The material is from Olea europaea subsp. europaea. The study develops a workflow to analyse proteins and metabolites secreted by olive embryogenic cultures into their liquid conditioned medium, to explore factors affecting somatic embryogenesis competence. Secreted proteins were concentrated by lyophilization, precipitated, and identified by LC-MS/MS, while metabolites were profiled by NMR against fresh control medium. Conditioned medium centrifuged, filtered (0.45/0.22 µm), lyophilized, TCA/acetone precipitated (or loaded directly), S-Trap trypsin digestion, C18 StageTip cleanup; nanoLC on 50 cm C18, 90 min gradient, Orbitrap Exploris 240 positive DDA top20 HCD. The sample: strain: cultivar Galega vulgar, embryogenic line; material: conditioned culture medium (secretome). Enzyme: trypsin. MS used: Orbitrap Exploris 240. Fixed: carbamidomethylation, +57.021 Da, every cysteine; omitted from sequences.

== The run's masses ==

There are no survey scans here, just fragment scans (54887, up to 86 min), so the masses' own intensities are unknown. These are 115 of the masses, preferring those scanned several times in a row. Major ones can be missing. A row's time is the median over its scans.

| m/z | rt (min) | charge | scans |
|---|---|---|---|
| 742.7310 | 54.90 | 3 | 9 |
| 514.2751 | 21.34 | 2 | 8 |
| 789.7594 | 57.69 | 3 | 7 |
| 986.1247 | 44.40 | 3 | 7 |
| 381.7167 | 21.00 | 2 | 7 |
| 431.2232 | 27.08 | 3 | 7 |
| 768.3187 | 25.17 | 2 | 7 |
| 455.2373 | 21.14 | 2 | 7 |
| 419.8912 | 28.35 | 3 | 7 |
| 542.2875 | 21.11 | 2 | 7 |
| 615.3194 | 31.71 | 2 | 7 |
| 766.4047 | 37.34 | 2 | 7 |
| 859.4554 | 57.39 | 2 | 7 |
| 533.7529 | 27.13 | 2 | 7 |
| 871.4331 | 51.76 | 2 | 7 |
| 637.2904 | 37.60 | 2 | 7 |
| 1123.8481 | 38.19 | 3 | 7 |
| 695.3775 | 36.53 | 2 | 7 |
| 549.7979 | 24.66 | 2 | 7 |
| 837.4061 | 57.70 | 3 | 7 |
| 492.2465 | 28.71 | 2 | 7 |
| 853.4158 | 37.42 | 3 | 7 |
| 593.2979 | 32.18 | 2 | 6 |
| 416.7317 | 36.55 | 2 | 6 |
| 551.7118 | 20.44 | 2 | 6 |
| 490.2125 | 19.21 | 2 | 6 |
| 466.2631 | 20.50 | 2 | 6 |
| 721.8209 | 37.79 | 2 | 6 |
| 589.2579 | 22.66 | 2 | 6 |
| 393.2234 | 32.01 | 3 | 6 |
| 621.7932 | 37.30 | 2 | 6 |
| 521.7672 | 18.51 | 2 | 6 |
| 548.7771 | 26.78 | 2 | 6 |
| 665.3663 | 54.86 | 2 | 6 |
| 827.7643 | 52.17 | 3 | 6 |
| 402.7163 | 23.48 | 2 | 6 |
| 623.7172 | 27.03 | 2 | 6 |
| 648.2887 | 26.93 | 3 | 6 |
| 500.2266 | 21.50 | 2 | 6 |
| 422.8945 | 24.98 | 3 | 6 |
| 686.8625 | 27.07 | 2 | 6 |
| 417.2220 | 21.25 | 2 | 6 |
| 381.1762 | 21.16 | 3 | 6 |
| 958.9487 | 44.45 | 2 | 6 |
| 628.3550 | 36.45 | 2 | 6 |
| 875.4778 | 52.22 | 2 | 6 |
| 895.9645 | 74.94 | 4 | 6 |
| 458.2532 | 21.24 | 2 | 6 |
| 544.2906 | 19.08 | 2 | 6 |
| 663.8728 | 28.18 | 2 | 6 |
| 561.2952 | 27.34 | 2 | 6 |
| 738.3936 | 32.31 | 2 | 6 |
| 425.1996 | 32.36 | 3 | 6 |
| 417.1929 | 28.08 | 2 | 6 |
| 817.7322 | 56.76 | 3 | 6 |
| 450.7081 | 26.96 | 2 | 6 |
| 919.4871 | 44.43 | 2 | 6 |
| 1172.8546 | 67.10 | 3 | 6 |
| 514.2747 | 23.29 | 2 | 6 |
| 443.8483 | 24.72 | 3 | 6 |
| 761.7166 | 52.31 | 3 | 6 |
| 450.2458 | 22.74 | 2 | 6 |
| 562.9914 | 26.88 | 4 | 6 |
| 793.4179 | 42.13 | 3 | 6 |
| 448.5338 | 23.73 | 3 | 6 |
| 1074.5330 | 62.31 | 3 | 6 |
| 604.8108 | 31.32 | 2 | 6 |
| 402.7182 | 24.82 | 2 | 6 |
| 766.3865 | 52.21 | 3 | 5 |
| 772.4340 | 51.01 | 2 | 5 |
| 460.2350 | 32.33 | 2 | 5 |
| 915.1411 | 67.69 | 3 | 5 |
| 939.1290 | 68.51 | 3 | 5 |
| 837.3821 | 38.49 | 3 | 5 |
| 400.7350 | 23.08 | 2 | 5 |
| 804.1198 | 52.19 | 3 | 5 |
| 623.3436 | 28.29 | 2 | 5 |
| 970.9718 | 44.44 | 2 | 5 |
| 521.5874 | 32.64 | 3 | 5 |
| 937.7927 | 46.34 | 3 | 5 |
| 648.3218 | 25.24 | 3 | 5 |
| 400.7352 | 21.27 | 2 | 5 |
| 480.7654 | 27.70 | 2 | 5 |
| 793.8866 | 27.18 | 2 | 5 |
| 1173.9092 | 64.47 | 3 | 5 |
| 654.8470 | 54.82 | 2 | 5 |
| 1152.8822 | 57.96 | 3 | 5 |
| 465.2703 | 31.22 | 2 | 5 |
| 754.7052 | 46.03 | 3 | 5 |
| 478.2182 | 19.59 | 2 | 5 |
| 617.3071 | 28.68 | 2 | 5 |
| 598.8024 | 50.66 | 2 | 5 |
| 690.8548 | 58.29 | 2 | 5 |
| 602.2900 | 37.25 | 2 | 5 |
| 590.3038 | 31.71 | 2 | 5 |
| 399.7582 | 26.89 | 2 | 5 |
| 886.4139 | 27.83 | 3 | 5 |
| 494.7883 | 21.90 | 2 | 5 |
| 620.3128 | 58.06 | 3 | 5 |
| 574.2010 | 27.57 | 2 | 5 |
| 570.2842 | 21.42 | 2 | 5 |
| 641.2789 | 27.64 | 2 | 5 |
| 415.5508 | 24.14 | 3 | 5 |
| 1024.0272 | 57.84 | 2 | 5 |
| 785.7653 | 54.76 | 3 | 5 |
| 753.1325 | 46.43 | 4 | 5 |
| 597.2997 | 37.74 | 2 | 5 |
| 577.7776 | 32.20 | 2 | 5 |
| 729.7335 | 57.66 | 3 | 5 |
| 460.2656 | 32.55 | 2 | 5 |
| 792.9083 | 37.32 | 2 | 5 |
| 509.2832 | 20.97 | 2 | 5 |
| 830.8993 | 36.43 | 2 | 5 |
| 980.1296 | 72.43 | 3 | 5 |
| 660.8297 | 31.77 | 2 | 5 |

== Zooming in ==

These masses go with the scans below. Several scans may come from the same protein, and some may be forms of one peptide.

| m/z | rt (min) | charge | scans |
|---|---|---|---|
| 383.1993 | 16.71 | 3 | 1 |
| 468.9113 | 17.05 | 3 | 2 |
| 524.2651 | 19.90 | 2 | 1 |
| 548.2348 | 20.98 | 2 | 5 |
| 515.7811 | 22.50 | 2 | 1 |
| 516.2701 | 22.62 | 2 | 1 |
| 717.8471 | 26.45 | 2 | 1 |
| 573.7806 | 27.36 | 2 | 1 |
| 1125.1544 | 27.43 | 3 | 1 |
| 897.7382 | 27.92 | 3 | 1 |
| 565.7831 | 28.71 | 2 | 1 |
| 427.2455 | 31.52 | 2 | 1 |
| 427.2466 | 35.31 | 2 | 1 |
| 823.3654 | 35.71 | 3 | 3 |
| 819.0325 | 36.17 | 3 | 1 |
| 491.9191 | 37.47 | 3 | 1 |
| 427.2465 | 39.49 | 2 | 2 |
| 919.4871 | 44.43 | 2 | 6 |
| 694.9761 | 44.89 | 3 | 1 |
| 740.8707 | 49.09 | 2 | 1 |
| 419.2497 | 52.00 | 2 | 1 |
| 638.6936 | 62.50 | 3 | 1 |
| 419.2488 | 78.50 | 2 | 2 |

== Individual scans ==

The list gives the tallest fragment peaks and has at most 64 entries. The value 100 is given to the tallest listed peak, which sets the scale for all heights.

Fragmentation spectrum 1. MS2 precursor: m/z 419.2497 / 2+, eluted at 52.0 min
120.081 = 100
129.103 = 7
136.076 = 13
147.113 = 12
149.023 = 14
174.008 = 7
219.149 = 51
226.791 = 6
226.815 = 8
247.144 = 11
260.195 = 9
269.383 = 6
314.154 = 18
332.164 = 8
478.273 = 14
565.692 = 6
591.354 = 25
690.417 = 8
Peptide: FVISMIK
Estimated confidence: very high, 99%
From: Peroxidase (OLEA9_A080479, A0A8S0PG50)
Fragment assignments:
120.081 = 100 "immonium F"
129.103 = 7 "y1-18"
136.076 = 13 "?"
147.113 = 12 "y1"
149.023 = 14 "?"
174.008 = 7 "?"
219.149 = 51 "a2"
226.791 = 6 "?"
226.815 = 8 "?"
247.144 = 11 "b2"
260.195 = 9 "y2"
269.383 = 6 "?"
314.154 = 18 "int ISM-18"
332.164 = 8 "int ISM"
478.273 = 14 "y4"
565.692 = 6 "?"
591.354 = 25 "y5"
690.417 = 8 "y6"

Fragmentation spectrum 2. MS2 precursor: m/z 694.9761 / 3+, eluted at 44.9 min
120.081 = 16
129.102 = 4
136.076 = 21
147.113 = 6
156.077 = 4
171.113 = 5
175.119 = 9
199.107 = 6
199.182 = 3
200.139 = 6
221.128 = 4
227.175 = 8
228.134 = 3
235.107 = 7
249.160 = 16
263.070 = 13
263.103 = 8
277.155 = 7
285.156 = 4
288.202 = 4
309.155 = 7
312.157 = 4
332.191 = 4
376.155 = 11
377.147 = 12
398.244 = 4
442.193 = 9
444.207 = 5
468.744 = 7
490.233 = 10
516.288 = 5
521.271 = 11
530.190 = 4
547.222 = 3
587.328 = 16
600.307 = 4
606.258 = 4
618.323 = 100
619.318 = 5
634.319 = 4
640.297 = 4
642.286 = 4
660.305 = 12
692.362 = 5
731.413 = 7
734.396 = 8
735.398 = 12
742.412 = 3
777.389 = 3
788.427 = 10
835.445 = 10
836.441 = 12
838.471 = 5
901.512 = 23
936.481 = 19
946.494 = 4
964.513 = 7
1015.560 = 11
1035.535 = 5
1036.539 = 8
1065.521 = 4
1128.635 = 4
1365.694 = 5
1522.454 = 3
Peptide: unidentified

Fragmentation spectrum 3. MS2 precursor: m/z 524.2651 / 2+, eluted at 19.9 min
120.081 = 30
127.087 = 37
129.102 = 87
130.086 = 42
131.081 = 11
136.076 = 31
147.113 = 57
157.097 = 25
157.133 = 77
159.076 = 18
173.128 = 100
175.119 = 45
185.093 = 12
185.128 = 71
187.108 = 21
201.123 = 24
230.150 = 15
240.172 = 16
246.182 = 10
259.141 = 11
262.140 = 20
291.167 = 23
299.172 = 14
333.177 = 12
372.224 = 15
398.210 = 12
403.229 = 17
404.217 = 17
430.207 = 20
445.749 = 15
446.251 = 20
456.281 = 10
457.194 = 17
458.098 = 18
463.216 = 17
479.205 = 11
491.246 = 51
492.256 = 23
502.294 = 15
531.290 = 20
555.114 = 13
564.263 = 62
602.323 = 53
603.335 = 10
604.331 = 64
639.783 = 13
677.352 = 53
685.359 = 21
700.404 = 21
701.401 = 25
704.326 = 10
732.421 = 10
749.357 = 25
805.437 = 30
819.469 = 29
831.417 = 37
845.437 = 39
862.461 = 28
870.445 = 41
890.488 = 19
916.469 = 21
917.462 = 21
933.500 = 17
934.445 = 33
Peptide: IGQM[+15.9949]AQIDR
Estimated confidence: high, 90%
From: Beta-glucosidase 3B-like (OLEA9_A107405, A0A8S0RTQ5)
Fragment assignments:
120.081 = 30 "?"
127.087 = 37 "?"
129.102 = 87 "?"
130.086 = 42 "?"
131.081 = 11 "?"
136.076 = 31 "?"
147.113 = 57 "?"
157.097 = 25 "?"
157.133 = 77 "?"
159.076 = 18 "?"
173.128 = 100 "?"
175.119 = 45 "y1"
185.093 = 12 "?"
185.128 = 71 "?"
187.108 = 21 "?"
201.123 = 24 "?"
230.150 = 15 "?"
240.172 = 16 "?"
246.182 = 10 "?"
259.141 = 11 "?"
262.140 = 20 "?"
291.167 = 23 "?"
299.172 = 14 "b3"
333.177 = 12 "?"
372.224 = 15 "?"
398.210 = 12 "?"
403.229 = 17 "y3"
404.217 = 17 "?"
430.207 = 20 "y7-18(2+)"
445.749 = 15 "?"
446.251 = 20 "?"
456.281 = 10 "?"
457.194 = 17 "?"
458.098 = 18 "?"
463.216 = 17 "?"
479.205 = 11 "?"
491.246 = 51 "?"
492.256 = 23 "?"
502.294 = 15 "?"
531.290 = 20 "y4"
555.114 = 13 "?"
564.263 = 62 "?"
602.323 = 53 "y5"
603.335 = 10 "?"
604.331 = 64 "?"
639.783 = 13 "?"
677.352 = 53 "?"
685.359 = 21 "y6-64"
700.404 = 21 "?"
701.401 = 25 "?"
704.326 = 10 "?"
732.421 = 10 "?"
749.357 = 25 "y6"
805.437 = 30 "?"
819.469 = 29 "?"
831.417 = 37 "?"
845.437 = 39 "?"
862.461 = 28 "?"
870.445 = 41 "y8-64"
890.488 = 19 "?"
916.469 = 21 "?"
917.462 = 21 "?"
933.500 = 17 "?"
934.445 = 33 "y8"

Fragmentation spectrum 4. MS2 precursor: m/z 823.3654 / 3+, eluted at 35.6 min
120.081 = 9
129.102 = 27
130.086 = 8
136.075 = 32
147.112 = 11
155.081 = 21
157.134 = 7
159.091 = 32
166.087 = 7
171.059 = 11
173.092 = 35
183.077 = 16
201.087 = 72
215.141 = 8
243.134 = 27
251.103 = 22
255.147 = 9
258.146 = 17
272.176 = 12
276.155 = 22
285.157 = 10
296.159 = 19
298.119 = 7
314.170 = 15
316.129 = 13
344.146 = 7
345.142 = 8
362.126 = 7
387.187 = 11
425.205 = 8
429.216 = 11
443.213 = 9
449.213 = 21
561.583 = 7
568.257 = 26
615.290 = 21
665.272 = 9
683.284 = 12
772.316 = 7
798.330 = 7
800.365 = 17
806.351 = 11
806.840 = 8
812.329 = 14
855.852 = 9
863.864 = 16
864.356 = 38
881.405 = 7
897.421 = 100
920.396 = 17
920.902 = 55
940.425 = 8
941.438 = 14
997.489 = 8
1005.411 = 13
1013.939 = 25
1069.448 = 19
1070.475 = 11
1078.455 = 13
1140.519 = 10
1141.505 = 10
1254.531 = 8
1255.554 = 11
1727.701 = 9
Peptide: EALEWLDDNQNAEKEDYEEK
Estimated confidence: very high, 99%
From: a variant or close relative of Luminal-binding 5 (OLEA9_A032040, A0A8S0VJJ9)
Fragment assignments:
120.081 = 9 "?"
129.102 = 27 "y1-18"
130.086 = 8 "y1-17"
136.075 = 32 "immonium Y"
147.112 = 11 "y1"
155.081 = 21 "?"
157.134 = 7 "?"
159.091 = 32 "immonium W"
166.087 = 7 "?"
171.059 = 11 "?"
173.092 = 35 "a2"
183.077 = 16 "b2-18"
201.087 = 72 "b2"
215.141 = 8 "int LE-28"
243.134 = 27 "int LE"
251.103 = 22 "?"
255.147 = 9 "?"
258.146 = 17 "y2-18"
272.176 = 12 "?"
276.155 = 22 "y2"
285.157 = 10 "?"
296.159 = 19 "b3-18"
298.119 = 7 "int EW-18"
314.170 = 15 "b3"
316.129 = 13 "int EW"
344.146 = 7 "int LDD"
345.142 = 8 "?"
362.126 = 7 "?"
387.187 = 11 "y3-18"
425.205 = 8 "b4-18"
429.216 = 11 "int LEW"
443.213 = 9 "b4"
449.213 = 21 "?"
561.583 = 7 "?"
568.257 = 26 "y4"
615.290 = 21 "?"
665.272 = 9 "y5-18"
683.284 = 12 "y5"
772.316 = 7 "?"
798.330 = 7 "?"
800.365 = 17 "?"
806.351 = 11 "?"
806.840 = 8 "?"
812.329 = 14 "y6"
855.852 = 9 "?"
863.864 = 16 "?"
864.356 = 38 "?"
881.405 = 7 "?"
897.421 = 100 "?"
920.396 = 17 "y15(2+)"
920.902 = 55 "?"
940.425 = 8 "y7"
941.438 = 14 "?"
997.489 = 8 "?"
1005.411 = 13 "?"
1013.939 = 25 "?"
1069.448 = 19 "?"
1070.475 = 11 "?"
1078.455 = 13 "?"
1140.519 = 10 "?"
1141.505 = 10 "?"
1254.531 = 8 "?"
1255.554 = 11 "?"
1727.701 = 9 "?"

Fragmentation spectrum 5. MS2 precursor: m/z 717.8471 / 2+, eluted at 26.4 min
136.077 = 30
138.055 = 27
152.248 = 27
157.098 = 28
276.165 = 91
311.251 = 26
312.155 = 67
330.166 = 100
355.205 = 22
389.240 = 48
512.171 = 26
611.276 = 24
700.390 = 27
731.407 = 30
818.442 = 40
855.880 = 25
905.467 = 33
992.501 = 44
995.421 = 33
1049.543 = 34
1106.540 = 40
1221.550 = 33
Peptide: VGGN[+0.9840]GGSSSLNLDTR
Estimated confidence: high, 90%
From: Probable receptor kinase At1g30570 (OLEA9_A075468, A0A8S0VDV7)
Fragment assignments:
136.077 = 30 "?"
138.055 = 27 "?"
152.248 = 27 "?"
157.098 = 28 "b2"
276.165 = 91 "y2"
311.251 = 26 "?"
312.155 = 67 "int LDT-18"
330.166 = 100 "int LDT"
355.205 = 22 "?"
389.240 = 48 "?"
512.171 = 26 "?"
611.276 = 24 "?"
700.390 = 27 "?"
731.407 = 30 "y6"
818.442 = 40 "y7"
855.880 = 25 "?"
905.467 = 33 "y8"
992.501 = 44 "y9"
995.421 = 33 "?"
1049.543 = 34 "y10"
1106.540 = 40 "y11"
1221.550 = 33 "y12"

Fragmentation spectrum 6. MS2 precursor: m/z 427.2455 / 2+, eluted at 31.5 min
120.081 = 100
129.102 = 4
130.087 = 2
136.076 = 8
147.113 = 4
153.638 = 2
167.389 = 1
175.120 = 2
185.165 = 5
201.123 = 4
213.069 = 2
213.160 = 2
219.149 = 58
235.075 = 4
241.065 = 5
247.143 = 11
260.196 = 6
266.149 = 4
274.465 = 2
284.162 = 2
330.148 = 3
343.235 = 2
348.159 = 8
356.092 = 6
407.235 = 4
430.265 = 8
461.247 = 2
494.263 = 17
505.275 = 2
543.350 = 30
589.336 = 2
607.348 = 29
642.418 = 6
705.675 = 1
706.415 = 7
Compared with scan 1, the neutral mass is about 15.99 Da heavier. Shared peaks include that scan's b2, y1 and y2. Moved by the same mass: that scan's y4 to 494.263, y5 to 607.348, y6 to 706.415.
Peptide: FVISM[+15.9949]IK
Estimated confidence: high, 95%
From: Peroxidase (OLEA9_A080479, A0A8S0PG50)
Fragment assignments:
120.081 = 100 "immonium F"
129.102 = 4 "y1-18"
130.087 = 2 "y1-17"
136.076 = 8 "?"
147.113 = 4 "y1"
153.638 = 2 "?"
167.389 = 1 "?"
175.120 = 2 "?"
185.165 = 5 "int VI-28"
201.123 = 4 "int IS"
213.069 = 2 "?"
213.160 = 2 "int VI"
219.149 = 58 "a2"
235.075 = 4 "int SM[+15.9949]"
241.065 = 5 "?"
247.143 = 11 "b2"
260.196 = 6 "y2"
266.149 = 4 "?"
274.465 = 2 "?"
284.162 = 2 "?"
330.148 = 3 "int ISM[+15.9949]-18"
343.235 = 2 "y3-64"
348.159 = 8 "int ISM[+15.9949]"
356.092 = 6 "?"
407.235 = 4 "y3"
430.265 = 8 "y4-64"
461.247 = 2 "?"
494.263 = 17 "y4"
505.275 = 2 "?"
543.350 = 30 "y5-64"
589.336 = 2 "y5-18"
607.348 = 29 "y5"
642.418 = 6 "y6-64"
705.675 = 1 "?"
706.415 = 7 "y6"

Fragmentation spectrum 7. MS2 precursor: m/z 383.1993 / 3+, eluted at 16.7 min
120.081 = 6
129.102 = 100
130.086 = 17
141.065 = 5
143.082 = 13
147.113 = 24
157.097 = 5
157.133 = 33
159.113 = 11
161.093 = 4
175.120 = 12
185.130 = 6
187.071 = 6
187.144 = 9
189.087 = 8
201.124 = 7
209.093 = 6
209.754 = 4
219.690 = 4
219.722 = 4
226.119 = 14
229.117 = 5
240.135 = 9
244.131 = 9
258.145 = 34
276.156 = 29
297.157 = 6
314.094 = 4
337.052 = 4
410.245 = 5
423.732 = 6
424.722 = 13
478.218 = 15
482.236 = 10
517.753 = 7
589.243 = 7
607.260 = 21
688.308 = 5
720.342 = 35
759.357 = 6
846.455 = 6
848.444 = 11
Peptide: LADKLESDEK
Estimated confidence: very high, 99%
From: Luminal-binding 5 (OLEA9_A032040, A0A8S0VJJ9)
Fragment assignments:
120.081 = 6 "?"
129.102 = 100 "y1-18"
130.086 = 17 "y1-17"
141.065 = 5 "?"
143.082 = 13 "?"
147.113 = 24 "y1"
157.097 = 5 "?"
157.133 = 33 "a2"
159.113 = 11 "?"
161.093 = 4 "?"
175.120 = 12 "?"
185.130 = 6 "b2"
187.071 = 6 "int AD"
187.144 = 9 "?"
189.087 = 8 "?"
201.124 = 7 "?"
209.093 = 6 "?"
209.754 = 4 "?"
219.690 = 4 "?"
219.722 = 4 "?"
226.119 = 14 "?"
229.117 = 5 "?"
240.135 = 9 "?"
244.131 = 9 "int DK"
258.145 = 34 "y2-18"
276.156 = 29 "y2"
297.157 = 6 "?"
314.094 = 4 "?"
337.052 = 4 "?"
410.245 = 5 "b4-18"
423.732 = 6 "?"
424.722 = 13 "y7(2+)"
478.218 = 15 "y4"
482.236 = 10 "y8(2+)"
517.753 = 7 "y9(2+)"
589.243 = 7 "y5-18"
607.260 = 21 "y5"
688.308 = 5 "?"
720.342 = 35 "y6"
759.357 = 6 "?"
846.455 = 6 "?"
848.444 = 11 "y7"

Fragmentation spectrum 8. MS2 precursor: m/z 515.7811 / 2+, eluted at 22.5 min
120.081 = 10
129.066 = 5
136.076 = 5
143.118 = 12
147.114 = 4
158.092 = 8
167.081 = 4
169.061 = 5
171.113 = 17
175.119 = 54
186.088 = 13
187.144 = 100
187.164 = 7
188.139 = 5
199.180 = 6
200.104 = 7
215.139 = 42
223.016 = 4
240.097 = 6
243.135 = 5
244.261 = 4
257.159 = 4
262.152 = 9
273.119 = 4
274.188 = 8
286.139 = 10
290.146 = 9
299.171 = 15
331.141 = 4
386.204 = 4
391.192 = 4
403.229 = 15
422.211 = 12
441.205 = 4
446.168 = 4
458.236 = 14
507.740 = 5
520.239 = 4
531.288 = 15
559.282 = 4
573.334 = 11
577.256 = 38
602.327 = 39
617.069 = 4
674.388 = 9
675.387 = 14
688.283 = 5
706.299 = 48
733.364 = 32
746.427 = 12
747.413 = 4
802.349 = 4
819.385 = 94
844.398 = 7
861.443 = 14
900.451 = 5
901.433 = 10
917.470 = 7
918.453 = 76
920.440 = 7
Peptide: IGDATAVEVR
Estimated confidence: high, 95%
From: Beta-glucosidase 3B-like (OLEA9_A107405, A0A8S0RTQ5)
Fragment assignments:
120.081 = 10 "?"
129.066 = 5 "?"
136.076 = 5 "?"
143.118 = 12 "a2"
147.114 = 4 "?"
158.092 = 8 "y1-17"
167.081 = 4 "?"
169.061 = 5 "?"
171.113 = 17 "b2"
175.119 = 54 "y1"
186.088 = 13 "?"
187.144 = 100 "?"
187.164 = 7 "?"
188.139 = 5 "?"
199.180 = 6 "?"
200.104 = 7 "?"
215.139 = 42 "?"
223.016 = 4 "?"
240.097 = 6 "?"
243.135 = 5 "?"
244.261 = 4 "?"
257.159 = 4 "y2-17"
262.152 = 9 "?"
273.119 = 4 "?"
274.188 = 8 "y2"
286.139 = 10 "b3"
290.146 = 9 "?"
299.171 = 15 "?"
331.141 = 4 "?"
386.204 = 4 "y3-17"
391.192 = 4 "?"
403.229 = 15 "y3"
422.211 = 12 "y8-17(2+)"
441.205 = 4 "?"
446.168 = 4 "?"
458.236 = 14 "?"
507.740 = 5 "?"
520.239 = 4 "?"
531.288 = 15 "?"
559.282 = 4 "?"
573.334 = 11 "y5"
577.256 = 38 "?"
602.327 = 39 "?"
617.069 = 4 "?"
674.388 = 9 "y6"
675.387 = 14 "?"
688.283 = 5 "?"
706.299 = 48 "?"
733.364 = 32 "?"
746.427 = 12 "?"
747.413 = 4 "?"
802.349 = 4 "?"
819.385 = 94 "?"
844.398 = 7 "?"
861.443 = 14 "?"
900.451 = 5 "?"
901.433 = 10 "?"
917.470 = 7 "y9"
918.453 = 76 "?"
920.440 = 7 "?"
Further peaks fit a co-eluting peptide: IGQMAQIDR/2 at m/z 516.27, with 290.146 y2 | 299.171 b3 | 531.288 y4 | 602.327 y5 | 733.364 y6

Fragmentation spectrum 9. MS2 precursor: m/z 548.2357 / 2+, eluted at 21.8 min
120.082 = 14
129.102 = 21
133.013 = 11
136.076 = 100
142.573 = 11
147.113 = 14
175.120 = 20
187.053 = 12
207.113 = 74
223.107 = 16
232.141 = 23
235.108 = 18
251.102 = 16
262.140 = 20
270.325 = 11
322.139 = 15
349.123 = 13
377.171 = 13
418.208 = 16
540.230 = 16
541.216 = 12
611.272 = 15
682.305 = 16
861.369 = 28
Peptide: AYSYAYDDK
Estimated confidence: very high, 99%
From: Thaumatin-like protein (OLEA9_A078803, A0A8S0PZR7)
Fragment assignments:
120.082 = 14 "?"
129.102 = 21 "y1-18"
133.013 = 11 "?"
136.076 = 100 "immonium Y"
142.573 = 11 "?"
147.113 = 14 "y1"
175.120 = 20 "?"
187.053 = 12 "?"
207.113 = 74 "a2"
223.107 = 16 "int YS-28"
232.141 = 23 "?"
235.108 = 18 "b2"
251.102 = 16 "int YS"
262.140 = 20 "y2"
270.325 = 11 "?"
322.139 = 15 "b3"
349.123 = 13 "?"
377.171 = 13 "y3"
418.208 = 16 "?"
540.230 = 16 "y4"
541.216 = 12 "?"
611.272 = 15 "y5"
682.305 = 16 "?"
861.369 = 28 "y7"

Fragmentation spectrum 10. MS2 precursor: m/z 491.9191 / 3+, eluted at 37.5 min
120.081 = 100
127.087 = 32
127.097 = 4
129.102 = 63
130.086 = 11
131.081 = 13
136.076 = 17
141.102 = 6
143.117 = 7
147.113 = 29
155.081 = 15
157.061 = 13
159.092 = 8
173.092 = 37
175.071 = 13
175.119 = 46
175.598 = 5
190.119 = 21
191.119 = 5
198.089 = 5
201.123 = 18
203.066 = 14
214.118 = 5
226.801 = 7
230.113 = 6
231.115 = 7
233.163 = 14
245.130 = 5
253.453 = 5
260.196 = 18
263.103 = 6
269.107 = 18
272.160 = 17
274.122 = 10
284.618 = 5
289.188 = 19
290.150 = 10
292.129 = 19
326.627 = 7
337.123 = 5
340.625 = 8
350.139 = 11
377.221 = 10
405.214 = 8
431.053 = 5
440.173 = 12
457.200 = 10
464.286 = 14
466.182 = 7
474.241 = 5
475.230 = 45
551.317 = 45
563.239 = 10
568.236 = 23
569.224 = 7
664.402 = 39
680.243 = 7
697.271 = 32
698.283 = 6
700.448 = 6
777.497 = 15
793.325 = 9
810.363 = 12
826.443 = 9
Peptide: MHGNQELISGFLK
Estimated confidence: high, 90%
From: Beta-glucosidase 3B-like (OLEA9_A107405, A0A8S0RTQ5)
Fragment assignments:
120.081 = 100 "immonium F"
127.087 = 32 "?"
127.097 = 4 "?"
129.102 = 63 "y1-18"
130.086 = 11 "y1-17"
131.081 = 13 "?"
136.076 = 17 "?"
141.102 = 6 "?"
143.117 = 7 "?"
147.113 = 29 "y1"
155.081 = 15 "?"
157.061 = 13 "?"
159.092 = 8 "?"
173.092 = 37 "?"
175.071 = 13 "?"
175.119 = 46 "?"
175.598 = 5 "?"
190.119 = 21 "?"
191.119 = 5 "?"
198.089 = 5 "?"
201.123 = 18 "?"
203.066 = 14 "?"
214.118 = 5 "?"
226.801 = 7 "?"
230.113 = 6 "?"
231.115 = 7 "?"
233.163 = 14 "?"
245.130 = 5 "?"
253.453 = 5 "?"
260.196 = 18 "y2"
263.103 = 6 "?"
269.107 = 18 "b2"
272.160 = 17 "?"
274.122 = 10 "?"
284.618 = 5 "b5(2+)"
289.188 = 19 "?"
290.150 = 10 "?"
292.129 = 19 "int SGF"
326.627 = 7 "?"
337.123 = 5 "?"
340.625 = 8 "b6-17(2+)"
350.139 = 11 "?"
377.221 = 10 "?"
405.214 = 8 "int ISGF"
431.053 = 5 "?"
440.173 = 12 "b4"
457.200 = 10 "?"
464.286 = 14 "y4"
466.182 = 7 "?"
474.241 = 5 "?"
475.230 = 45 "?"
551.317 = 45 "y5"
563.239 = 10 "?"
568.236 = 23 "b5"
569.224 = 7 "?"
664.402 = 39 "y6"
680.243 = 7 "b6-17"
697.271 = 32 "b6"
698.283 = 6 "?"
700.448 = 6 "?"
777.497 = 15 "?"
793.325 = 9 "b7-17"
810.363 = 12 "b7"
826.443 = 9 "?"

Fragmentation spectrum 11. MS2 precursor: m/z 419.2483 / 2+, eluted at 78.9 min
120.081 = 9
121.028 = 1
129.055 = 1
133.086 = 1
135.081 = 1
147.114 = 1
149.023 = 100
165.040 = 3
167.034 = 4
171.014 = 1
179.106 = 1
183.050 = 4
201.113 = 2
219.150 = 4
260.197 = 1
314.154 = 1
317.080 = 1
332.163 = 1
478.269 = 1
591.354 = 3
The same precursor as scan 1, but 27 min later. The peaks in common include scan 1's y1, y2, y4 and y5.
Peptide: FVISMIK
Estimated confidence: high, 85%
From: Peroxidase (OLEA9_A080479, A0A8S0PG50)
Fragment assignments:
120.081 = 9 "immonium F"
121.028 = 1 "?"
129.055 = 1 "?"
133.086 = 1 "?"
135.081 = 1 "?"
147.114 = 1 "y1"
149.023 = 100 "?"
165.040 = 3 "?"
167.034 = 4 "?"
171.014 = 1 "?"
179.106 = 1 "?"
183.050 = 4 "?"
201.113 = 2 "?"
219.150 = 4 "a2"
260.197 = 1 "y2"
314.154 = 1 "?"
317.080 = 1 "?"
332.163 = 1 "?"
478.269 = 1 "y4"
591.354 = 3 "y5"

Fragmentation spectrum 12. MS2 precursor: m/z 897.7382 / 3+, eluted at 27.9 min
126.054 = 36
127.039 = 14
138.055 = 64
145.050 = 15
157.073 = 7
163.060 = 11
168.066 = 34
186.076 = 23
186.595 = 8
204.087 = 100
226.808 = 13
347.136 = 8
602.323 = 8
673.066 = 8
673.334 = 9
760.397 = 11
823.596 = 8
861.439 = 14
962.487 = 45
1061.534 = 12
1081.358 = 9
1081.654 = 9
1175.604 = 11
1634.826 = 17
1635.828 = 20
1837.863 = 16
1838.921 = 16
Peptide: MSQLN[+1054.3700]VTTGTQGEIR via the M+2 peak
Estimated confidence: high, 90%
From: Peroxidase (OLEA9_A080479, A0A8S0PG50)
Fragment assignments:
126.054 = 36 "?"
127.039 = 14 "?"
138.055 = 64 "ox HexNAc fragment"
145.050 = 15 "?"
157.073 = 7 "?"
163.060 = 11 "?"
168.066 = 34 "ox HexNAc-2H2O"
186.076 = 23 "ox HexNAc-H2O"
186.595 = 8 "?"
204.087 = 100 "ox HexNAc"
226.808 = 13 "?"
347.136 = 8 "b3"
602.323 = 8 "y5"
673.066 = 8 "?"
673.334 = 9 "b6"
760.397 = 11 "y7"
823.596 = 8 "?"
861.439 = 14 "y8"
962.487 = 45 "y9"
1061.534 = 12 "?"
1081.358 = 9 "?"
1081.654 = 9 "?"
1175.604 = 11 "y11"
1634.826 = 17 "Y0"
1635.828 = 20 "Y0 isotope"
1837.863 = 16 "Y1"
1838.921 = 16 "?"

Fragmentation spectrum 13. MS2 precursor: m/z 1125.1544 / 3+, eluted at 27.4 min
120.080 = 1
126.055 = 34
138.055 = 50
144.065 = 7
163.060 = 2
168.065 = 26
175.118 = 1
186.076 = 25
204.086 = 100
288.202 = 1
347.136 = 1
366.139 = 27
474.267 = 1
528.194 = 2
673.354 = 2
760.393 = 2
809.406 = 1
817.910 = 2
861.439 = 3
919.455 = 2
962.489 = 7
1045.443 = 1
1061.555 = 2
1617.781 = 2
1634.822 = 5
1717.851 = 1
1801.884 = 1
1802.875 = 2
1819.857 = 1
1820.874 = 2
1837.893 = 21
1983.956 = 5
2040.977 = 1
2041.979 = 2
Peptide: MSQLNVTTGTQGEIR carrying about 1737 Da of N-glycan of unsettled composition, taking the precursor as the M+2 isotope peak
Estimated confidence: high, 90%
From: Peroxidase (OLEA9_A080479, A0A8S0PG50)
Fragment assignments:
120.080 = 1 "?"
126.055 = 34 "?"
138.055 = 50 "ox HexNAc fragment"
144.065 = 7 "ox HexNAc fragment"
163.060 = 2 "?"
168.065 = 26 "ox HexNAc-2H2O"
175.118 = 1 "y1"
186.076 = 25 "ox HexNAc-H2O"
204.086 = 100 "ox HexNAc"
288.202 = 1 "y2"
347.136 = 1 "b3"
366.139 = 27 "ox HexHexNAc"
474.267 = 1 "y4"
528.194 = 2 "ox Hex2HexNAc"
673.354 = 2 "?"
760.393 = 2 "y7"
809.406 = 1 "?"
817.910 = 2 "Y0(2+)"
861.439 = 3 "y8"
919.455 = 2 "Y1(2+)"
962.489 = 7 "y9"
1045.443 = 1 "?"
1061.555 = 2 "y10"
1617.781 = 2 "?"
1634.822 = 5 "Y0"
1717.851 = 1 "?"
1801.884 = 1 "?"
1802.875 = 2 "?"
1819.857 = 1 "?"
1820.874 = 2 "?"
1837.893 = 21 "Y1"
1983.956 = 5 "Y1+Fuc"
2040.977 = 1 "Y2"
2041.979 = 2 "Y2 isotope"

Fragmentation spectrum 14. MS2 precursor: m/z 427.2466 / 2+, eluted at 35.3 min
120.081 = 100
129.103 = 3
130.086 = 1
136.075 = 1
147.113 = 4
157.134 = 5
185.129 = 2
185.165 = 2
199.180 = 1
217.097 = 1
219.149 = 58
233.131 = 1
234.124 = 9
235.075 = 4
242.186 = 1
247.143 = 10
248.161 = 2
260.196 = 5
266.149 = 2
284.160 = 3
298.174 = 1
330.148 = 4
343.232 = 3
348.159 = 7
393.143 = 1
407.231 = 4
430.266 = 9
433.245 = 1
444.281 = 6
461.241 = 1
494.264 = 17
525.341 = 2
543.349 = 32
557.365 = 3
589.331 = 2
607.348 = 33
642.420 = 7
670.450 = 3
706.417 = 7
The same precursor as scan 6, but 4 min later. Recurring here: scan 6's b2, y1, y2, y3, y4, y5 and y6.
Peptide: FVISM[+15.9949]IK
Estimated confidence: very high, 99%
From: Peroxidase (OLEA9_A080479, A0A8S0PG50)
Fragment assignments:
120.081 = 100 "immonium F"
129.103 = 3 "y1-18"
130.086 = 1 "y1-17"
136.075 = 1 "?"
147.113 = 4 "y1"
157.134 = 5 "?"
185.129 = 2 "?"
185.165 = 2 "?"
199.180 = 1 "?"
217.097 = 1 "?"
219.149 = 58 "a2"
233.131 = 1 "?"
234.124 = 9 "?"
235.075 = 4 "int SM[+15.9949]"
242.186 = 1 "y2-18"
247.143 = 10 "b2"
248.161 = 2 "?"
260.196 = 5 "y2"
266.149 = 2 "?"
284.160 = 3 "?"
298.174 = 1 "?"
330.148 = 4 "int ISM[+15.9949]-18"
343.232 = 3 "y3-64"
348.159 = 7 "int ISM[+15.9949]"
393.143 = 1 "?"
407.231 = 4 "y3"
430.266 = 9 "y4-64"
433.245 = 1 "?"
444.281 = 6 "?"
461.241 = 1 "int ISM[+15.9949]I"
494.264 = 17 "y4"
525.341 = 2 "?"
543.349 = 32 "y5-64"
557.365 = 3 "?"
589.331 = 2 "y5-18"
607.348 = 33 "y5"
642.420 = 7 "y6-64"
670.450 = 3 "?"
706.417 = 7 "y6"

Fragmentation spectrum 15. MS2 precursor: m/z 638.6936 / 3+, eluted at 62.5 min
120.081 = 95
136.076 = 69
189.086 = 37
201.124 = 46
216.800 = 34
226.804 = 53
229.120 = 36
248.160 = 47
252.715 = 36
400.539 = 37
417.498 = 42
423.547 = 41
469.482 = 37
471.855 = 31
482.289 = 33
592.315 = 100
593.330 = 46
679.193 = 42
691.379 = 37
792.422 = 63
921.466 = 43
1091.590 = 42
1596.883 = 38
Peptide: LDVAPLTLGIETVGGVMTK
Estimated confidence: high, 90%
From: Luminal-binding 5 (OLEA9_A032040, A0A8S0VJJ9)
Fragment assignments:
120.081 = 95 "?"
136.076 = 69 "?"
189.086 = 37 "?"
201.124 = 46 "a2"
216.800 = 34 "?"
226.804 = 53 "?"
229.120 = 36 "b2"
248.160 = 47 "y2"
252.715 = 36 "?"
400.539 = 37 "?"
417.498 = 42 "?"
423.547 = 41 "?"
469.482 = 37 "?"
471.855 = 31 "?"
482.289 = 33 "?"
592.315 = 100 "y6"
593.330 = 46 "?"
679.193 = 42 "?"
691.379 = 37 "y7"
792.422 = 63 "y8"
921.466 = 43 "y9"
1091.590 = 42 "y11"
1596.883 = 38 "?"

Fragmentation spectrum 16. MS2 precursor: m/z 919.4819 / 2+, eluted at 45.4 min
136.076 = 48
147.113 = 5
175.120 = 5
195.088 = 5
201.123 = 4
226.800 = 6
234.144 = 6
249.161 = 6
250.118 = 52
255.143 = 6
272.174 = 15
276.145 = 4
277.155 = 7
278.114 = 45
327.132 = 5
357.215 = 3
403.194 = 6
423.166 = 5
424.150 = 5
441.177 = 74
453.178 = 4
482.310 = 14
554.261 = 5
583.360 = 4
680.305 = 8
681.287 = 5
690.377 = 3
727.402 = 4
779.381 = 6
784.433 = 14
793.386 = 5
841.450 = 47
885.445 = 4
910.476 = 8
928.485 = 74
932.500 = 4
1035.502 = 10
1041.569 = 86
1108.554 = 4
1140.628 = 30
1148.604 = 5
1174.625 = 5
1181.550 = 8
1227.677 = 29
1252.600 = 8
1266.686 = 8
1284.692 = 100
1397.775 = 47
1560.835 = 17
Peptide: NYYLGSVLSGGGSTPLPR
Estimated confidence: very high, 99%
From: Beta-glucosidase 3B-like (OLEA9_A107405, A0A8S0RTQ5)
Fragment assignments:
136.076 = 48 "immonium Y"
147.113 = 5 "?"
175.120 = 5 "y1"
195.088 = 5 "?"
201.123 = 4 "int LS"
226.800 = 6 "?"
234.144 = 6 "?"
249.161 = 6 "int YL-28"
250.118 = 52 "a2"
255.143 = 6 "y2-17"
272.174 = 15 "y2"
276.145 = 4 "?"
277.155 = 7 "int YL"
278.114 = 45 "b2"
327.132 = 5 "int YY"
357.215 = 3 "int LGSV"
403.194 = 6 "?"
423.166 = 5 "b3-18"
424.150 = 5 "b3-17"
441.177 = 74 "b3"
453.178 = 4 "?"
482.310 = 14 "y4"
554.261 = 5 "b4"
583.360 = 4 "y5"
680.305 = 8 "b6-18"
681.287 = 5 "b6-17"
690.377 = 3 "y15-18(2+)"
727.402 = 4 "y7"
779.381 = 6 "b7-18"
784.433 = 14 "y8"
793.386 = 5 "?"
841.450 = 47 "y9"
885.445 = 4 "?"
910.476 = 8 "b8"
928.485 = 74 "y10"
932.500 = 4 "?"
1035.502 = 10 "?"
1041.569 = 86 "y11"
1108.554 = 4 "?"
1140.628 = 30 "y12"
1148.604 = 5 "?"
1174.625 = 5 "?"
1181.550 = 8 "?"
1227.677 = 29 "y13"
1252.600 = 8 "?"
1266.686 = 8 "y14-18"
1284.692 = 100 "y14"
1397.775 = 47 "y15"
1560.835 = 17 "y16"

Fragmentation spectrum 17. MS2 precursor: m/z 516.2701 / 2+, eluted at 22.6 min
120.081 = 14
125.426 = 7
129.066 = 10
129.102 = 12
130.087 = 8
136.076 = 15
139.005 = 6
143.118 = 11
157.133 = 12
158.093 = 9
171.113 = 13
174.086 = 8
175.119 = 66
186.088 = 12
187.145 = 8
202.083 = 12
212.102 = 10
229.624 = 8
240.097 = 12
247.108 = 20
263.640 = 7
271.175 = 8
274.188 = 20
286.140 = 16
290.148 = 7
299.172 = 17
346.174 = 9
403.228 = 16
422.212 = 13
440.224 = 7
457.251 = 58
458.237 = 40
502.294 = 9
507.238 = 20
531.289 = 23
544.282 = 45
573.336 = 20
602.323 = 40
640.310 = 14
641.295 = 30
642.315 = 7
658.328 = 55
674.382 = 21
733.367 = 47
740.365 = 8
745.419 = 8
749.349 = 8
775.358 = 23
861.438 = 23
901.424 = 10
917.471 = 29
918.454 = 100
Against scan 3, this peptide measures about 15.99 Da lighter. Recurring here: that scan's b3, y1, y3, y4 and y5. Shifted by that mass: scan 3's y6 to 733.367, y8 to 918.454.
Peptide: IGQMAQIDR
Estimated confidence: very high, 99%
From: Beta-glucosidase 3B-like (OLEA9_A107405, A0A8S0RTQ5)
Fragment assignments:
120.081 = 14 "?"
125.426 = 7 "?"
129.066 = 10 "?"
129.102 = 12 "?"
130.087 = 8 "?"
136.076 = 15 "?"
139.005 = 6 "?"
143.118 = 11 "a2"
157.133 = 12 "?"
158.093 = 9 "y1-17"
171.113 = 13 "b2"
174.086 = 8 "?"
175.119 = 66 "y1"
186.088 = 12 "?"
187.145 = 8 "?"
202.083 = 12 "?"
212.102 = 10 "?"
229.624 = 8 "?"
240.097 = 12 "?"
247.108 = 20 "?"
263.640 = 7 "?"
271.175 = 8 "a3"
274.188 = 20 "?"
286.140 = 16 "?"
290.148 = 7 "y2"
299.172 = 17 "b3"
346.174 = 9 "?"
403.228 = 16 "y3"
422.212 = 13 "y7-18(2+)"
440.224 = 7 "?"
457.251 = 58 "?"
458.237 = 40 "?"
502.294 = 9 "?"
507.238 = 20 "?"
531.289 = 23 "y4"
544.282 = 45 "?"
573.336 = 20 "?"
602.323 = 40 "y5"
640.310 = 14 "?"
641.295 = 30 "?"
642.315 = 7 "?"
658.328 = 55 "?"
674.382 = 21 "?"
733.367 = 47 "y6"
740.365 = 8 "?"
745.419 = 8 "?"
749.349 = 8 "?"
775.358 = 23 "?"
861.438 = 23 "y7"
901.424 = 10 "y8-17"
917.471 = 29 "?"
918.454 = 100 "y8"

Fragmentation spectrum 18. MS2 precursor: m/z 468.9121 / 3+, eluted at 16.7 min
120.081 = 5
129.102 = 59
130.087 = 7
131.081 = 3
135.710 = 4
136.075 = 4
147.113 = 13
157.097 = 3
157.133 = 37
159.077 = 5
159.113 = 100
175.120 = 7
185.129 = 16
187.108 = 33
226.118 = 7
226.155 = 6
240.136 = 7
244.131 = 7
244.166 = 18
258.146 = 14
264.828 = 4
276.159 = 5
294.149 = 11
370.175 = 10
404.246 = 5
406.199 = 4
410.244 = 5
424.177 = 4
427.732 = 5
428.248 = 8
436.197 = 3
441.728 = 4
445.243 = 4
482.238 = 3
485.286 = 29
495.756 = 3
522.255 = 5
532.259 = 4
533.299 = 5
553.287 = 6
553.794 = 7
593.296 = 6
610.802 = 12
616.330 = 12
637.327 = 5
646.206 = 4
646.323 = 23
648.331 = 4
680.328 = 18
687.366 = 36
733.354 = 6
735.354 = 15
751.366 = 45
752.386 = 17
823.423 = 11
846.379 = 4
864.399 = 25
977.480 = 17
Relative to scan 7, this peptide measures about 257.14 Da heavier. Shared peaks include that scan's b2, y1 and y2. Moved by the same mass, divided by the ion's charge: that scan's y4 to 735.354 (y6 here), y5 to 864.399 (y7 here), y6 to 977.480 (y8 here), y7(2+) to 553.287 (y9(2+) here), y8(2+) to 610.802 (y10(2+) here).
Peptide: LADKLESDEKEK
Estimated confidence: very high, 99%
From: Luminal-binding 5 (OLEA9_A032040, A0A8S0VJJ9)
Fragment assignments:
120.081 = 5 "?"
129.102 = 59 "y1-18"
130.087 = 7 "y1-17"
131.081 = 3 "?"
135.710 = 4 "?"
136.075 = 4 "?"
147.113 = 13 "y1"
157.097 = 3 "?"
157.133 = 37 "a2"
159.077 = 5 "?"
159.113 = 100 "?"
175.120 = 7 "?"
185.129 = 16 "b2"
187.108 = 33 "?"
226.118 = 7 "?"
226.155 = 6 "?"
240.136 = 7 "?"
244.131 = 7 "?"
244.166 = 18 "?"
258.146 = 14 "y2-18"
264.828 = 4 "?"
276.159 = 5 "y2"
294.149 = 11 "?"
370.175 = 10 "?"
404.246 = 5 "y3"
406.199 = 4 "?"
410.244 = 5 "b4-18"
424.177 = 4 "?"
427.732 = 5 "?"
428.248 = 8 "b4"
436.197 = 3 "?"
441.728 = 4 "?"
445.243 = 4 "?"
482.238 = 3 "?"
485.286 = 29 "?"
495.756 = 3 "?"
522.255 = 5 "?"
532.259 = 4 "?"
533.299 = 5 "y4"
553.287 = 6 "y9(2+)"
553.794 = 7 "?"
593.296 = 6 "?"
610.802 = 12 "y10(2+)"
616.330 = 12 "?"
637.327 = 5 "y11-18(2+)"
646.206 = 4 "?"
646.323 = 23 "y11(2+)"
648.331 = 4 "y5"
680.328 = 18 "?"
687.366 = 36 "?"
733.354 = 6 "?"
735.354 = 15 "y6"
751.366 = 45 "?"
752.386 = 17 "?"
823.423 = 11 "?"
846.379 = 4 "y7-18"
864.399 = 25 "y7"
977.480 = 17 "y8"

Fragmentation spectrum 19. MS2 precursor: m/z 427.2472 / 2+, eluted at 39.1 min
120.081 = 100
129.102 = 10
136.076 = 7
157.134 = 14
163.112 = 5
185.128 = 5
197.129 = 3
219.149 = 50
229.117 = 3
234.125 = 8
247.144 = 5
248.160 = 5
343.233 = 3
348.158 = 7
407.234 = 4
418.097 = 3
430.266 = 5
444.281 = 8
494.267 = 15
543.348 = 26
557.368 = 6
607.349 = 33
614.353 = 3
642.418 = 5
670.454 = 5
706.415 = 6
The same precursor as scan 14, but 4 min later. Shared peaks include that scan's b2, y3, y4, y5 and y6.
Peptide: FVISM[+15.9949]IK
Estimated confidence: very high, 99%
From: Peroxidase (OLEA9_A080479, A0A8S0PG50)
Fragment assignments:
120.081 = 100 "immonium F"
129.102 = 10 "y1-18"
136.076 = 7 "?"
157.134 = 14 "?"
163.112 = 5 "?"
185.128 = 5 "?"
197.129 = 3 "?"
219.149 = 50 "a2"
229.117 = 3 "?"
234.125 = 8 "?"
247.144 = 5 "b2"
248.160 = 5 "?"
343.233 = 3 "y3-64"
348.158 = 7 "int ISM[+15.9949]"
407.234 = 4 "y3"
418.097 = 3 "?"
430.266 = 5 "y4-64"
444.281 = 8 "?"
494.267 = 15 "y4"
543.348 = 26 "y5-64"
557.368 = 6 "?"
607.349 = 33 "y5"
614.353 = 3 "?"
642.418 = 5 "y6-64"
670.454 = 5 "?"
706.415 = 6 "y6"

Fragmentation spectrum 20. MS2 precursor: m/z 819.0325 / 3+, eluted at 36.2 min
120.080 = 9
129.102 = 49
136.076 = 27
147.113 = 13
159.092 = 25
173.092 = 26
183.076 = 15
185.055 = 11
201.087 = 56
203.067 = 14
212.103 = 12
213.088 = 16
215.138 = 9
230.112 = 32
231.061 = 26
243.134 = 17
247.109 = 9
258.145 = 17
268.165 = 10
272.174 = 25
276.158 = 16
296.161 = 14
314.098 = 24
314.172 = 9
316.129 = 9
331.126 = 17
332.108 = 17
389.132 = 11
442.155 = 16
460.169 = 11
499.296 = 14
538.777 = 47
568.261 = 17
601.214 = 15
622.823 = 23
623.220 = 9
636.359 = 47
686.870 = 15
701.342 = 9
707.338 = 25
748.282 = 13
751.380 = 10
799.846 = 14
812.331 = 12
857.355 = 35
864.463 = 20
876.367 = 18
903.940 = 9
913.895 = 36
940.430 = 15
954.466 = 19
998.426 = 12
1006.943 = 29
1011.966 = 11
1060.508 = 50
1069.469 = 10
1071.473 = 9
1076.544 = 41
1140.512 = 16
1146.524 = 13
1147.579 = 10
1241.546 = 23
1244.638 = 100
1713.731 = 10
Peptide: EALEWLDDNQTAEKEDYEEK
Estimated confidence: very high, 99%
From: Luminal-binding 5 (OLEA9_A032040, A0A8S0VJJ9)
Fragment assignments:
120.080 = 9 "?"
129.102 = 49 "y1-18"
136.076 = 27 "immonium Y"
147.113 = 13 "y1"
159.092 = 25 "immonium W"
173.092 = 26 "a2"
183.076 = 15 "b2-18"
185.055 = 11 "?"
201.087 = 56 "b2"
203.067 = 14 "?"
212.103 = 12 "?"
213.088 = 16 "?"
215.138 = 9 "?"
230.112 = 32 "?"
231.061 = 26 "?"
243.134 = 17 "?"
247.109 = 9 "?"
258.145 = 17 "y2-18"
268.165 = 10 "?"
272.174 = 25 "?"
276.158 = 16 "y2"
296.161 = 14 "b3-18"
314.098 = 24 "?"
314.172 = 9 "b3"
316.129 = 9 "?"
331.126 = 17 "?"
332.108 = 17 "?"
389.132 = 11 "?"
442.155 = 16 "?"
460.169 = 11 "?"
499.296 = 14 "?"
538.777 = 47 "?"
568.261 = 17 "y4"
601.214 = 15 "?"
622.823 = 23 "?"
623.220 = 9 "?"
636.359 = 47 "?"
686.870 = 15 "?"
701.342 = 9 "?"
707.338 = 25 "?"
748.282 = 13 "?"
751.380 = 10 "?"
799.846 = 14 "y13(2+)"
812.331 = 12 "y6"
857.355 = 35 "y14(2+)"
864.463 = 20 "?"
876.367 = 18 "?"
903.940 = 9 "?"
913.895 = 36 "y15(2+)"
940.430 = 15 "y7"
954.466 = 19 "?"
998.426 = 12 "y16-17(2+)"
1006.943 = 29 "y16(2+)"
1011.966 = 11 "?"
1060.508 = 50 "?"
1069.469 = 10 "y8"
1071.473 = 9 "y17(2+)"
1076.544 = 41 "?"
1140.512 = 16 "y9"
1146.524 = 13 "?"
1147.579 = 10 "?"
1241.546 = 23 "y10"
1244.638 = 100 "?"
1713.731 = 10 "y14"
Further peaks fit a co-eluting peptide: DDTQYSDGTGNPDTGDDFKPAPDIDHLNPR/4 at m/z 819.11, with 231.061 b2 | 272.174 y2 | 332.108 b3 | 460.169 b4 | 499.296 y4 | 636.359 y5 | 751.380 y6 | 1076.544 y9 | 1244.638 y11

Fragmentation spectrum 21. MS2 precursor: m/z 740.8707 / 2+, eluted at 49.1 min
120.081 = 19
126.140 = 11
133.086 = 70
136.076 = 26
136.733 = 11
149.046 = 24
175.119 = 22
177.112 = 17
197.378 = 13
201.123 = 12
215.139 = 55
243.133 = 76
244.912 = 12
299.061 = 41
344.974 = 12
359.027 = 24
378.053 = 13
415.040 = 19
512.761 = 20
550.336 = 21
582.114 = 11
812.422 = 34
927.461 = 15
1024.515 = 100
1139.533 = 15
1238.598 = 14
Peptide: LEVDPDFDYLVR
Estimated confidence: very high, 99%
From: Probable receptor kinase At1g30570 (OLEA9_A075468, A0A8S0VDV7)
Fragment assignments:
120.081 = 19 "immonium F"
126.140 = 11 "?"
133.086 = 70 "?"
136.076 = 26 "immonium Y"
136.733 = 11 "?"
149.046 = 24 "?"
175.119 = 22 "y1"
177.112 = 17 "?"
197.378 = 13 "?"
201.123 = 12 "?"
215.139 = 55 "a2"
243.133 = 76 "b2"
244.912 = 12 "?"
299.061 = 41 "?"
344.974 = 12 "?"
359.027 = 24 "?"
378.053 = 13 "?"
415.040 = 19 "?"
512.761 = 20 "y8(2+)"
550.336 = 21 "y4"
582.114 = 11 "?"
812.422 = 34 "y6"
927.461 = 15 "y7"
1024.515 = 100 "y8"
1139.533 = 15 "y9"
1238.598 = 14 "y10"

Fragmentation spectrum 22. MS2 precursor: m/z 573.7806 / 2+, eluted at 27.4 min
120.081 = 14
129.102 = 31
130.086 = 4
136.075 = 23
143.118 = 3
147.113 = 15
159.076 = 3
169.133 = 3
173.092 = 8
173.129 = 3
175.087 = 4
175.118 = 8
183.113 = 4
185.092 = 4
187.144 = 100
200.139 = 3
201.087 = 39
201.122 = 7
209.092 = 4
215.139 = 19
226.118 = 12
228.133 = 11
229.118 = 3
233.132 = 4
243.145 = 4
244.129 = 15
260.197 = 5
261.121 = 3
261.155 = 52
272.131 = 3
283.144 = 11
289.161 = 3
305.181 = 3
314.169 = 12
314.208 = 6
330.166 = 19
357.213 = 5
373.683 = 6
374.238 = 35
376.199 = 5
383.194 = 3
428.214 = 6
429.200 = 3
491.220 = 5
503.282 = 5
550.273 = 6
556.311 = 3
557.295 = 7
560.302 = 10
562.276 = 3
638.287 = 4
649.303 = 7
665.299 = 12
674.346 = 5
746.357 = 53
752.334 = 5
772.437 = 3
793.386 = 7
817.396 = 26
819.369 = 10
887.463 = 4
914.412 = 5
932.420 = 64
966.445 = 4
Peptide: TIDAPSSWGGR
Estimated confidence: high, 95%
From: a variant or close relative of Thaumatin-like protein (OLEA9_A078803, A0A8S0PZR7)
Fragment assignments:
120.081 = 14 "?"
129.102 = 31 "?"
130.086 = 4 "?"
136.075 = 23 "?"
143.118 = 3 "?"
147.113 = 15 "?"
159.076 = 3 "?"
169.133 = 3 "?"
173.092 = 8 "?"
173.129 = 3 "?"
175.087 = 4 "?"
175.118 = 8 "y1"
183.113 = 4 "?"
185.092 = 4 "int PS"
187.144 = 100 "a2"
200.139 = 3 "?"
201.087 = 39 "?"
201.122 = 7 "int ID-28"
209.092 = 4 "?"
215.139 = 19 "b2"
226.118 = 12 "?"
228.133 = 11 "?"
229.118 = 3 "int ID"
233.132 = 4 "?"
243.145 = 4 "?"
244.129 = 15 "?"
260.197 = 5 "?"
261.121 = 3 "?"
261.155 = 52 "?"
272.131 = 3 "?"
283.144 = 11 "?"
289.161 = 3 "y3"
305.181 = 3 "?"
314.169 = 12 "?"
314.208 = 6 "?"
330.166 = 19 "b3"
357.213 = 5 "?"
373.683 = 6 "y7(2+)"
374.238 = 35 "?"
376.199 = 5 "?"
383.194 = 3 "b4-18"
428.214 = 6 "?"
429.200 = 3 "?"
491.220 = 5 "?"
503.282 = 5 "?"
550.273 = 6 "?"
556.311 = 3 "?"
557.295 = 7 "?"
560.302 = 10 "?"
562.276 = 3 "y5"
638.287 = 4 "?"
649.303 = 7 "y6"
665.299 = 12 "?"
674.346 = 5 "?"
746.357 = 53 "y7"
752.334 = 5 "?"
772.437 = 3 "?"
793.386 = 7 "?"
817.396 = 26 "y8"
819.369 = 10 "?"
887.463 = 4 "?"
914.412 = 5 "y9-18"
932.420 = 64 "y9"
966.445 = 4 "?"

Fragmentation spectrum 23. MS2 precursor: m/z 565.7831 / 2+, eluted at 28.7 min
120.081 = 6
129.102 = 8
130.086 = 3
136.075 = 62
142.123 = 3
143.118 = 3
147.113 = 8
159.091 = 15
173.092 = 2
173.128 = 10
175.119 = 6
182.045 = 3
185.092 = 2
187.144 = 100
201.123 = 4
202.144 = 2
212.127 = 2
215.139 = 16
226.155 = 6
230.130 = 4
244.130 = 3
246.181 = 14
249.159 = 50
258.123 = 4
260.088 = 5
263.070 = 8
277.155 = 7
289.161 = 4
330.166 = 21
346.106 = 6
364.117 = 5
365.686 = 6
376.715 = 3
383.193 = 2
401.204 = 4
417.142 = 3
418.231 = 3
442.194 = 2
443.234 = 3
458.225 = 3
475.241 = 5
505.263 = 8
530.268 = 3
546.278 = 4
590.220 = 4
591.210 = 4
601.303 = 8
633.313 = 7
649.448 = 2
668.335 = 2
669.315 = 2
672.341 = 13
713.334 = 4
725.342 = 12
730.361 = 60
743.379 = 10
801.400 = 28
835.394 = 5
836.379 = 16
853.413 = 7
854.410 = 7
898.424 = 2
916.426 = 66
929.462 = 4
Peptide: TIDAPSAWGGR
Estimated confidence: very high, 99%
From: a variant or close relative of Thaumatin-like protein (OLEA9_A078803, A0A8S0PZR7)
Fragment assignments:
120.081 = 6 "?"
129.102 = 8 "?"
130.086 = 3 "?"
136.075 = 62 "?"
142.123 = 3 "?"
143.118 = 3 "?"
147.113 = 8 "?"
159.091 = 15 "immonium W"
173.092 = 2 "?"
173.128 = 10 "?"
175.119 = 6 "y1"
182.045 = 3 "?"
185.092 = 2 "int PS"
187.144 = 100 "a2"
201.123 = 4 "?"
202.144 = 2 "?"
212.127 = 2 "?"
215.139 = 16 "b2"
226.155 = 6 "?"
230.130 = 4 "int AW-28"
244.130 = 3 "?"
246.181 = 14 "?"
249.159 = 50 "?"
258.123 = 4 "int AW"
260.088 = 5 "?"
263.070 = 8 "?"
277.155 = 7 "?"
289.161 = 4 "y3"
330.166 = 21 "b3"
346.106 = 6 "?"
364.117 = 5 "?"
365.686 = 6 "y7(2+)"
376.715 = 3 "?"
383.193 = 2 "b4-18"
401.204 = 4 "b4"
417.142 = 3 "?"
418.231 = 3 "?"
442.194 = 2 "?"
443.234 = 3 "?"
458.225 = 3 "?"
475.241 = 5 "y4"
505.263 = 8 "?"
530.268 = 3 "?"
546.278 = 4 "y5"
590.220 = 4 "?"
591.210 = 4 "?"
601.303 = 8 "?"
633.313 = 7 "y6"
649.448 = 2 "?"
668.335 = 2 "?"
669.315 = 2 "?"
672.341 = 13 "?"
713.334 = 4 "y7-17"
725.342 = 12 "?"
730.361 = 60 "y7"
743.379 = 10 "?"
801.400 = 28 "y8"
835.394 = 5 "?"
836.379 = 16 "?"
853.413 = 7 "?"
854.410 = 7 "?"
898.424 = 2 "y9-18"
916.426 = 66 "y9"
929.462 = 4 "?"

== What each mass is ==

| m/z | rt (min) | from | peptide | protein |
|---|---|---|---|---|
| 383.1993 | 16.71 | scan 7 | LADKLESDEK | Luminal-binding 5 (A0A8S0VJJ9) |
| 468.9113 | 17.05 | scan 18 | LADKLESDEKEK | Luminal-binding 5 (A0A8S0VJJ9) |
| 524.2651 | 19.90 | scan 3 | IGQM[+15.9949]AQIDR | Beta-glucosidase 3B-like (A0A8S0RTQ5) |
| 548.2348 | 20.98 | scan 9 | AYSYAYDDK | Thaumatin-like protein (A0A8S0PZR7) |
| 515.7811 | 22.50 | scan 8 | IGDATAVEVR | Beta-glucosidase 3B-like (A0A8S0RTQ5) |
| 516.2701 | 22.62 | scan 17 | IGQMAQIDR | Beta-glucosidase 3B-like (A0A8S0RTQ5) |
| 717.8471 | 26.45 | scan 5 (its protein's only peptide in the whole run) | VGGN[+0.9840]GGSSSLNLDTR | Probable receptor kinase At1g30570 (A0A8S0VDV7) (rests on one peptide) |
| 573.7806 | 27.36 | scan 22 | TIDAPSSWGGR | a variant or close relative of Thaumatin-like protein (A0A8S0PZR7) |
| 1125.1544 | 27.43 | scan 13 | MSQLNVTTGTQGEIR, glycosylated (about 1737 Da of glycan, composition uncertain), taking the precursor as the M+2 isotope peak | Peroxidase (A0A8S0PG50) |
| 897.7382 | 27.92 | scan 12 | MSQLN[+1054.3700]VTTGTQGEIR via the M+2 peak | Peroxidase (A0A8S0PG50) |
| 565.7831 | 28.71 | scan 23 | TIDAPSAWGGR | a variant or close relative of Thaumatin-like protein (A0A8S0PZR7) |
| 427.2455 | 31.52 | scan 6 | FVISM[+15.9949]IK | Peroxidase (A0A8S0PG50) |
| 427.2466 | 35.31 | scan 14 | FVISM[+15.9949]IK | Peroxidase (A0A8S0PG50) |
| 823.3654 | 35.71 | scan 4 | EALEWLDDNQNAEKEDYEEK | a variant or close relative of Luminal-binding 5 (A0A8S0VJJ9) |
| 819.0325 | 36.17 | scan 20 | EALEWLDDNQTAEKEDYEEK | Luminal-binding 5 (A0A8S0VJJ9) |
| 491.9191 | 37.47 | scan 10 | MHGNQELISGFLK | Beta-glucosidase 3B-like (A0A8S0RTQ5) |
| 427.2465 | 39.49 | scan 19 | FVISM[+15.9949]IK | Peroxidase (A0A8S0PG50) |
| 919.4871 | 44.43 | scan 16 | NYYLGSVLSGGGSTPLPR | Beta-glucosidase 3B-like (A0A8S0RTQ5) |
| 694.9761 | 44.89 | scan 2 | unassigned | - |
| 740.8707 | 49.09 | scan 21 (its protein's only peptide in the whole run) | LEVDPDFDYLVR | Probable receptor kinase At1g30570 (A0A8S0VDV7) (rests on one peptide) |
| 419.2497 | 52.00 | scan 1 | FVISMIK | Peroxidase (A0A8S0PG50) |
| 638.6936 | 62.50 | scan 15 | LDVAPLTLGIETVGGVMTK | Luminal-binding 5 (A0A8S0VJJ9) |
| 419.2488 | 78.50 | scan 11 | FVISMIK | Peroxidase (A0A8S0PG50) |

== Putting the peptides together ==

- Scans 1, 6, 11, 12, 13, 14 and 19: 2 peptides of Peroxidase (OLEA9_A080479, A0A8S0PG50). These scans cover residues 323-344 of its 371 residues.
- Scans 3, 8, 10, 16 and 17: 4 peptides of Beta-glucosidase 3B-like (OLEA9_A107405, A0A8S0RTQ5). These scans cover residues 55-63, 73-90, 153-162 and 287-299 of its 696 residues.
- Scans 4, 7, 15, 18 and 20: 5 peptides of Luminal-binding 5 (OLEA9_A032040, A0A8S0VJJ9) or of its close relatives.
- Scans 5 and 21: 2 peptides of Probable receptor kinase At1g30570 (OLEA9_A075468, A0A8S0VDV7). These scans cover residues 209-223 and 310-321 of its 834 residues.
- Scans 9, 22 and 23: 3 peptides of Thaumatin-like protein (OLEA9_A078803, A0A8S0PZR7) or of its close relatives.